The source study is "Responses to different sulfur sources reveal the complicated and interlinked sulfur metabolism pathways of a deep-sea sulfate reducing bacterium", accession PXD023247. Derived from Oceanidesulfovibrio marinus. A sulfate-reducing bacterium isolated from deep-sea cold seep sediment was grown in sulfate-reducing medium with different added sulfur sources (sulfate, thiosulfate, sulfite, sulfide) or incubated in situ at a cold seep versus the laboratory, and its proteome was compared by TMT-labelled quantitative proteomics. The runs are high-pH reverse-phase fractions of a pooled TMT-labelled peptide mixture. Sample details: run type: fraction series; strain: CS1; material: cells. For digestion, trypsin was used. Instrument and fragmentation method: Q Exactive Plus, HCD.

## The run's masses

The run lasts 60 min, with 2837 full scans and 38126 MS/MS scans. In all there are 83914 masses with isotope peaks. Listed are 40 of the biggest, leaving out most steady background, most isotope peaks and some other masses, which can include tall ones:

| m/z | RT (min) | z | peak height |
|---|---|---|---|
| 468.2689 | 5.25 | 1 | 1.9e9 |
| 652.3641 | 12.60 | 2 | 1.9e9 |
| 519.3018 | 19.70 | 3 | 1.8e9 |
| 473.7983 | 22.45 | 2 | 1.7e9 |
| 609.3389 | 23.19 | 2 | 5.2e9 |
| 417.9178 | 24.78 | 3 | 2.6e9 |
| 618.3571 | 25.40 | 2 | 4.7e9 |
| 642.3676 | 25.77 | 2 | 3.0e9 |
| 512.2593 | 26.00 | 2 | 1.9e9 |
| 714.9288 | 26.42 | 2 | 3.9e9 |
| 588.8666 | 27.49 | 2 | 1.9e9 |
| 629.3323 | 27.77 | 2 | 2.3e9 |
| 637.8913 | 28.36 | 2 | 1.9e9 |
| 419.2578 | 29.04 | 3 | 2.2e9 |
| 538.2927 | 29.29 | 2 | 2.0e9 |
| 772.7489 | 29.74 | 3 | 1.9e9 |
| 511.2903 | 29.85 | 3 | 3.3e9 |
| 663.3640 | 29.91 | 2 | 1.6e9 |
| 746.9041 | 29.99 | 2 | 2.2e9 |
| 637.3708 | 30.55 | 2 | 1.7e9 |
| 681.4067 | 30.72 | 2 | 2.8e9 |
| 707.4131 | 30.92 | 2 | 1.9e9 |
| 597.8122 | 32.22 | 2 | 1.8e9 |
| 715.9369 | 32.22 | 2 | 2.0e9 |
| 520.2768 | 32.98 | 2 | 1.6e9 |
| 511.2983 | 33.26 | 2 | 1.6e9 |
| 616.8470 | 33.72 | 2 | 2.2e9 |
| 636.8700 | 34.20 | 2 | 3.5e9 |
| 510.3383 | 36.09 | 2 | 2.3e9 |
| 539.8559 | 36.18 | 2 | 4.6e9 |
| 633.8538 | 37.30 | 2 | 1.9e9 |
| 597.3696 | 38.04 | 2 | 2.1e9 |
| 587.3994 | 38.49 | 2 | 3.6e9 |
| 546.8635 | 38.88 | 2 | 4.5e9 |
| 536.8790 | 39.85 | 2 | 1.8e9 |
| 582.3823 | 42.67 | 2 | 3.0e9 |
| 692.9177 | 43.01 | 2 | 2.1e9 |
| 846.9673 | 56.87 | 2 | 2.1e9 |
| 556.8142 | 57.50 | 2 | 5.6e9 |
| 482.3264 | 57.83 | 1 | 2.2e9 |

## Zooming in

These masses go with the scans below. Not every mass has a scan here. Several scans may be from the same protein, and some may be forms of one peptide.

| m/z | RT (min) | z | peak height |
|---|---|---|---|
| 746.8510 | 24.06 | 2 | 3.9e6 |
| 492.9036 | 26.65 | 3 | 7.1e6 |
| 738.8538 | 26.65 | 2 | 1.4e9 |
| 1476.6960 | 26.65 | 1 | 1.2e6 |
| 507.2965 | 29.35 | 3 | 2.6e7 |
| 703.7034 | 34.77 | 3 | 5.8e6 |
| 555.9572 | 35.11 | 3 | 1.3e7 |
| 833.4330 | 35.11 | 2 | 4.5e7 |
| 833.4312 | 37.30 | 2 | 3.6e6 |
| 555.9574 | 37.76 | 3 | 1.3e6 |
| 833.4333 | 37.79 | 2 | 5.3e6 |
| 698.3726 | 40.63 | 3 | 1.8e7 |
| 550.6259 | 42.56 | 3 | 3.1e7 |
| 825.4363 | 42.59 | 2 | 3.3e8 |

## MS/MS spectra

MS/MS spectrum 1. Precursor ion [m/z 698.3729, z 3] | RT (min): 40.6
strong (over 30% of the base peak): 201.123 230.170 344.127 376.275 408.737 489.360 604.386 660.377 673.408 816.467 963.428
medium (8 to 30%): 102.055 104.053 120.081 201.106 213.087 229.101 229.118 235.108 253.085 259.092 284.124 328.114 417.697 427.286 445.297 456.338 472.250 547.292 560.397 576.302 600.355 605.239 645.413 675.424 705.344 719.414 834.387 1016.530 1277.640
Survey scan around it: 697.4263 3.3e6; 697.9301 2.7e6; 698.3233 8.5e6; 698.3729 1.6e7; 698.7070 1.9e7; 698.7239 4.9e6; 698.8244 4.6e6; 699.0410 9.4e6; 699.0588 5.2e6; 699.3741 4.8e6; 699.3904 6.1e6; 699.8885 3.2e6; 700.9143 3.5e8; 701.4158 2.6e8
Putative peptide: DLSK(tmt)PMDFNPDDIK(tmt)
Confidence in the match: 99%
Alternative assignments: none close
Source protein: Periplasmic [NiFe] hydrogenase large subunit (DQK91_07035, A0A6P1ZIP9)
Annotated peaks: 104.053: imm(M), 120.081: imm(F), 201.106: internal PM-CO, 201.123: a2, 213.087: internal PD, 229.101: internal PM, 229.118: b2, 230.170: whole tag, 328.114: internal PDD, 344.127: internal PMD, 376.275: y1, 408.737: y5^2+, 427.286: internal SK(tmt)-H2O, 445.297: internal SK(tmt), 489.360: y2, 604.386: y3, 605.239: internal PMDFN, 645.413: a4, 673.408: b4, 719.414: y4, 816.467: y5, 1016.530: b7, 1277.640: b9

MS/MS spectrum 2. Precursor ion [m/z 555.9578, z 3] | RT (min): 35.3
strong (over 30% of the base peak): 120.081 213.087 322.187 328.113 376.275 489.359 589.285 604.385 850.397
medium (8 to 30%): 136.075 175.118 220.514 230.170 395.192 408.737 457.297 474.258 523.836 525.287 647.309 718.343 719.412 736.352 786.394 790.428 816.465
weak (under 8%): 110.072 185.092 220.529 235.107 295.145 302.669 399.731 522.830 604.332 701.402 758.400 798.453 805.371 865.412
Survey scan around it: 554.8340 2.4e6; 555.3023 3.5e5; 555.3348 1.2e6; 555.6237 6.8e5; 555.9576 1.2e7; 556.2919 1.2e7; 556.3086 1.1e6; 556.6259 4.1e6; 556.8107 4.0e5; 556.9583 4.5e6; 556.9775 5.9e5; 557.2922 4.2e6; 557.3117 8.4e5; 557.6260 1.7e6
Compared with scan 1, the neutral mass is about 427.25 Da lighter. Recurring here: scan 1's y1, y2, y3, y4, y5 and y5^2+. Shifted by that mass: that scan's b7 to 589.285 (b3 here), b9 to 850.397 (b5 here).
Putative peptide: (tmt)-PM(ox)DFNPDDIK(tmt)
Confidence in the match: 95%
Alternative assignments: none close
Source protein: Periplasmic [NiFe] hydrogenase large subunit (DQK91_07035, A0A6P1ZIP9)
Annotated peaks: 120.081: imm(F), 185.092: internal PD-CO, 213.087: internal PD, 230.170: whole tag, 328.113: internal PDD, 376.275: y1, 399.731: y5-H2O^2+, 408.737: y5^2+, 474.258: b2, 489.359: y2, 525.287: b3-CH4SO, 589.285: b3, 604.385: y3, 701.402: y4-H2O, 718.343: b4-H2O, 719.412: y4, 736.352: b4, 786.394: b5-CH4SO, 798.453: y5-H2O, 816.465: y5, 850.397: b5

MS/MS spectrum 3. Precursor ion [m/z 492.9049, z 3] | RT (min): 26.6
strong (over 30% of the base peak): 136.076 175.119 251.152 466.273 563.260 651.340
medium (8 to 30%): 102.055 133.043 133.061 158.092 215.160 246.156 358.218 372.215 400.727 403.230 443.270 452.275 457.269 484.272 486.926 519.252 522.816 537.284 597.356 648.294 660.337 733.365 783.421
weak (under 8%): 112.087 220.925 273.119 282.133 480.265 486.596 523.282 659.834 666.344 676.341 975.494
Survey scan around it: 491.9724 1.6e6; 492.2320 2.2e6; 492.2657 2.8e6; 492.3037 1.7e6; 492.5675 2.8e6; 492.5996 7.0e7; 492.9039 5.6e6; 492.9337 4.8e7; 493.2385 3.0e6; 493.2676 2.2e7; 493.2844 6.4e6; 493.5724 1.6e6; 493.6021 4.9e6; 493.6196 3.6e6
Putative peptide: (tmt)-YSWYEGSEAR
Confidence in the match: 99%
Alternative assignments: none close
Source protein: Periplasmic [NiFe] hydrogenase large subunit (DQK91_07035, A0A6P1ZIP9)
Annotated peaks: 102.055: imm(E), 112.087: imm(R-NH3), 136.076: imm(Y), 158.092: y1-NH3, 175.119: y1, 246.156: y2, 452.275: a2, 480.265: b2, 519.252: y5, 648.294: y6, 666.344: b3

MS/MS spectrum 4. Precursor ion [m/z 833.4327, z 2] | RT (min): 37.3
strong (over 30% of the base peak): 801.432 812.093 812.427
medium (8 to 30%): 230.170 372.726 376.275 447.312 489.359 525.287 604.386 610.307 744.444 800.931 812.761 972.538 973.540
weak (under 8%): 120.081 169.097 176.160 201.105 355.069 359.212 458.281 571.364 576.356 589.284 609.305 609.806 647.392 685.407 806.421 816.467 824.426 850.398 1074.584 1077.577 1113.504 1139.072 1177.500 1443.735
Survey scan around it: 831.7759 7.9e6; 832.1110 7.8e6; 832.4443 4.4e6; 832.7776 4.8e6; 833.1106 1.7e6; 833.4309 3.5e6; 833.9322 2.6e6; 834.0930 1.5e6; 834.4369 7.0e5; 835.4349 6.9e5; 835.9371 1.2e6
Same neutral mass as scan 2, at another charge, but 2 min later. Shared peaks include scan 2's b3, b5, y1, y2, y3 and y5.
Putative peptide: (tmt)-PM(ox)DFNPDDIK(tmt)
Confidence in the match: 98%
Alternative assignments: none close
Source protein: Periplasmic [NiFe] hydrogenase large subunit (DQK91_07035, A0A6P1ZIP9)
Annotated peaks: 120.081: imm(F), 230.170: whole tag, 376.275: y1, 489.359: y2, 525.287: b3-CH4SO, 589.284: b3, 604.386: y3, 801.432: parent-CH4SO^2+, 816.467: y5, 824.426: parent-H2O^2+, 850.398: b5, 1077.577: y7, 1113.504: b8-CH4SO, 1177.500: b8

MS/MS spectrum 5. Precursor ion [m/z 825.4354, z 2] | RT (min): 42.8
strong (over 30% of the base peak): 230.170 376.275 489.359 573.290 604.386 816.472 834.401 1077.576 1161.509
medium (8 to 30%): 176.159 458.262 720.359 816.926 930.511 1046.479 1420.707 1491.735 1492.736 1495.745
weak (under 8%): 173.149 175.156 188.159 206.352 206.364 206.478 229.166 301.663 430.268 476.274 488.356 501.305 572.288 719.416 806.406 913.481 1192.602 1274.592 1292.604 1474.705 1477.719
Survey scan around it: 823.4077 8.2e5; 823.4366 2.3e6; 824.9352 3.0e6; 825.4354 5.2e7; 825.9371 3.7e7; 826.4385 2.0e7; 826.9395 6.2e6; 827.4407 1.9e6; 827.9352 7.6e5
Compared with scan 4, this peptide measures about 15.99 Da lighter. The peaks in common include that scan's y1, y2, y3, y5 and y7. Shifted by that mass: scan 4's b3 to 573.290, b5 to 834.401, b8 to 1161.509.
Putative peptide: (tmt)-PMDFNPDDIK(tmt)
Confidence in the match: 99%
Alternative assignments: none close
Source protein: Periplasmic [NiFe] hydrogenase large subunit (DQK91_07035, A0A6P1ZIP9)
Annotated peaks: 230.170: whole tag, 376.275: y1, 430.268: a2, 458.262: b2, 489.359: y2, 573.290: b3, 604.386: y3, 719.416: y4, 720.359: b4, 806.406: a5, 816.472: y5, 816.926: parent-NH3^2+, 834.401: b5, 913.481: y6-NH3, 930.511: y6, 1046.479: b7, 1077.576: y7, 1161.509: b8, 1192.602: y8, 1274.592: b9

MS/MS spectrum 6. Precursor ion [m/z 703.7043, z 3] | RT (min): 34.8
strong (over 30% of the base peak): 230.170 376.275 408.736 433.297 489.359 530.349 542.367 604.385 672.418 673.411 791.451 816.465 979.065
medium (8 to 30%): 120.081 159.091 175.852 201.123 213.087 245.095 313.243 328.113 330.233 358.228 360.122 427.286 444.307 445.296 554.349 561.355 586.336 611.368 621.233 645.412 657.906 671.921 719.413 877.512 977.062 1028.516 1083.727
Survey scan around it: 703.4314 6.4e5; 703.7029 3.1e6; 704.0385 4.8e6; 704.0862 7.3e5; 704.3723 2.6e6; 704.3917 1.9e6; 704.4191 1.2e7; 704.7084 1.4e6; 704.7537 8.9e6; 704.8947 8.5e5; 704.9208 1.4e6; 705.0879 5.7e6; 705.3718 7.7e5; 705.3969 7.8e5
Relative to scan 1, the neutral mass is about 15.99 Da heavier. Shared peaks include scan 1's b4, y1, y2, y3, y4, y5 and y5^2+.
Putative peptide: DLSK(tmt)PM(ox)DFNPDDIK(tmt)
Confidence in the match: 90%
Alternative assignments: none close
Source protein: Periplasmic [NiFe] hydrogenase large subunit (DQK91_07035, A0A6P1ZIP9)
Annotated peaks: 120.081: imm(F), 201.123: a2, 230.170: whole tag, 328.113: internal PDD, 360.122: internal PM(ox)D, 376.275: y1, 408.736: y5^2+, 489.359: y2, 604.385: y3, 621.233: internal PM(ox)DFN, 645.412: a4, 673.411: b4, 719.413: y4, 816.465: y5

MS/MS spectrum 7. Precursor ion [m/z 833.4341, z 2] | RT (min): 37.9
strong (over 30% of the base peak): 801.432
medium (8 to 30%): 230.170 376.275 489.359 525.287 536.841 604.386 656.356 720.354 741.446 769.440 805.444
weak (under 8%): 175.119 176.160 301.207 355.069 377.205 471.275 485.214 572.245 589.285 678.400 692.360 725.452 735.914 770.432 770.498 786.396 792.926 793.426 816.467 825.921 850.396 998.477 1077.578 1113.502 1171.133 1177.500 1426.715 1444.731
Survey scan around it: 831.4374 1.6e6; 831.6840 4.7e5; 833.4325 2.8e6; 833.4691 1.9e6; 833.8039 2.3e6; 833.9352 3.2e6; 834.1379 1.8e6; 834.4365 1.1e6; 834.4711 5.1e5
The same neutral mass as scan 2, at another charge, but 3 min later. The peaks in common include that scan's b3, b5, y1, y2, y3 and y5.
Putative peptide: (tmt)-PM(ox)DFNPDDIK(tmt)
Confidence in the match: 98%
Alternative assignments: none close
Source protein: Periplasmic [NiFe] hydrogenase large subunit (DQK91_07035, A0A6P1ZIP9)
Annotated peaks: 230.170: whole tag, 376.275: y1, 489.359: y2, 525.287: b3-CH4SO, 589.285: b3, 604.386: y3, 786.396: b5-CH4SO, 801.432: parent-CH4SO^2+, 816.467: y5, 850.396: b5, 998.477: b7-CH4SO, 1077.578: y7, 1113.502: b8-CH4SO, 1177.500: b8

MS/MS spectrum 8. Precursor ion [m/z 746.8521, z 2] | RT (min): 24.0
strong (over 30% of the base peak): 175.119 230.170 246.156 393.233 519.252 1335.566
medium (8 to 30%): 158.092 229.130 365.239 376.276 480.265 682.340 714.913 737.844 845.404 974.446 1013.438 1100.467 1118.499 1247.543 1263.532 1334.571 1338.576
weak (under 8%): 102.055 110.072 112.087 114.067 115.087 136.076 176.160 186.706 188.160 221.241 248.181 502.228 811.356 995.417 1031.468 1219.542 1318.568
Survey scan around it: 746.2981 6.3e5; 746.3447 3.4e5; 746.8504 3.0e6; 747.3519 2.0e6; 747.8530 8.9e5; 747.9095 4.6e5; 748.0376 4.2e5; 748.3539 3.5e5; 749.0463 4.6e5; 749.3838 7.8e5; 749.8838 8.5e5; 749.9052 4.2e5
Relative to scan 3, the neutral mass is about 16.00 Da heavier. Recurring here: scan 3's b2, y1, y2 and y5. Shifted by that mass: scan 3's b3 to 682.340.
Putative peptide: (tmt)-YSW(ox)YEGSEAR
Confidence in the match: 90%
Alternative assignments: none close
Source protein: Periplasmic [NiFe] hydrogenase large subunit (DQK91_07035, A0A6P1ZIP9)
Annotated peaks: 102.055: imm(E), 112.087: imm(R-NH3), 136.076: imm(Y), 158.092: y1-NH3, 175.119: y1, 229.130: y2-NH3, 230.170: whole tag, 246.156: y2, 365.239: a1, 393.233: b1, 480.265: b2, 502.228: y5-NH3, 519.252: y5, 682.340: b3, 737.844: parent-H2O^2+, 811.356: y7, 845.404: b4, 974.446: b5, 995.417: y8-H2O, 1013.438: y8, 1031.468: b6, 1100.467: y9, 1118.499: b7, 1219.542: a8, 1247.543: b8, 1318.568: b9

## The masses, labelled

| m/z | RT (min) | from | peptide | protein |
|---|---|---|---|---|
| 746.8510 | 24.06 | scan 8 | (tmt)-YSW(ox)YEGSEAR | Periplasmic [NiFe] hydrogenase large subunit (A0A6P1ZIP9) |
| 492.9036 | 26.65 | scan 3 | (tmt)-YSWYEGSEAR | Periplasmic [NiFe] hydrogenase large subunit (A0A6P1ZIP9) |
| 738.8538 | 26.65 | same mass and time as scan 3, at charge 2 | (tmt)-YSWYEGSEAR | Periplasmic [NiFe] hydrogenase large subunit (A0A6P1ZIP9) |
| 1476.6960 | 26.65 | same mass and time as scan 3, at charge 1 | (tmt)-YSWYEGSEAR | Periplasmic [NiFe] hydrogenase large subunit (A0A6P1ZIP9) |
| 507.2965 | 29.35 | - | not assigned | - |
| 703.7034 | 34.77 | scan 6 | DLSK(tmt)PM(ox)DFNPDDIK(tmt) | Periplasmic [NiFe] hydrogenase large subunit (A0A6P1ZIP9) |
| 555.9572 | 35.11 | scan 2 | (tmt)-PM(ox)DFNPDDIK(tmt) | Periplasmic [NiFe] hydrogenase large subunit (A0A6P1ZIP9) |
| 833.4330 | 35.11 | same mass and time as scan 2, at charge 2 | (tmt)-PM(ox)DFNPDDIK(tmt) | Periplasmic [NiFe] hydrogenase large subunit (A0A6P1ZIP9) |
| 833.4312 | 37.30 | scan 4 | (tmt)-PM(ox)DFNPDDIK(tmt) | Periplasmic [NiFe] hydrogenase large subunit (A0A6P1ZIP9) |
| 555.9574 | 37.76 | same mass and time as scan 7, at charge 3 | (tmt)-PM(ox)DFNPDDIK(tmt) | Periplasmic [NiFe] hydrogenase large subunit (A0A6P1ZIP9) |
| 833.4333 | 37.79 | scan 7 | (tmt)-PM(ox)DFNPDDIK(tmt) | Periplasmic [NiFe] hydrogenase large subunit (A0A6P1ZIP9) |
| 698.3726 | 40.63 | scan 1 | DLSK(tmt)PMDFNPDDIK(tmt) | Periplasmic [NiFe] hydrogenase large subunit (A0A6P1ZIP9) |
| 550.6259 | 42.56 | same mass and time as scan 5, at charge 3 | (tmt)-PMDFNPDDIK(tmt) | Periplasmic [NiFe] hydrogenase large subunit (A0A6P1ZIP9) |
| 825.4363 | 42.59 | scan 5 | (tmt)-PMDFNPDDIK(tmt) | Periplasmic [NiFe] hydrogenase large subunit (A0A6P1ZIP9) |

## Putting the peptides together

- Scans 1, 2, 3, 4, 5, 6, 7 and 8: 3 peptides of Periplasmic [NiFe] hydrogenase large subunit (DQK91_07035, A0A6P1ZIP9). These scans cover residues 310-323 and 328-337 of its 554 residues.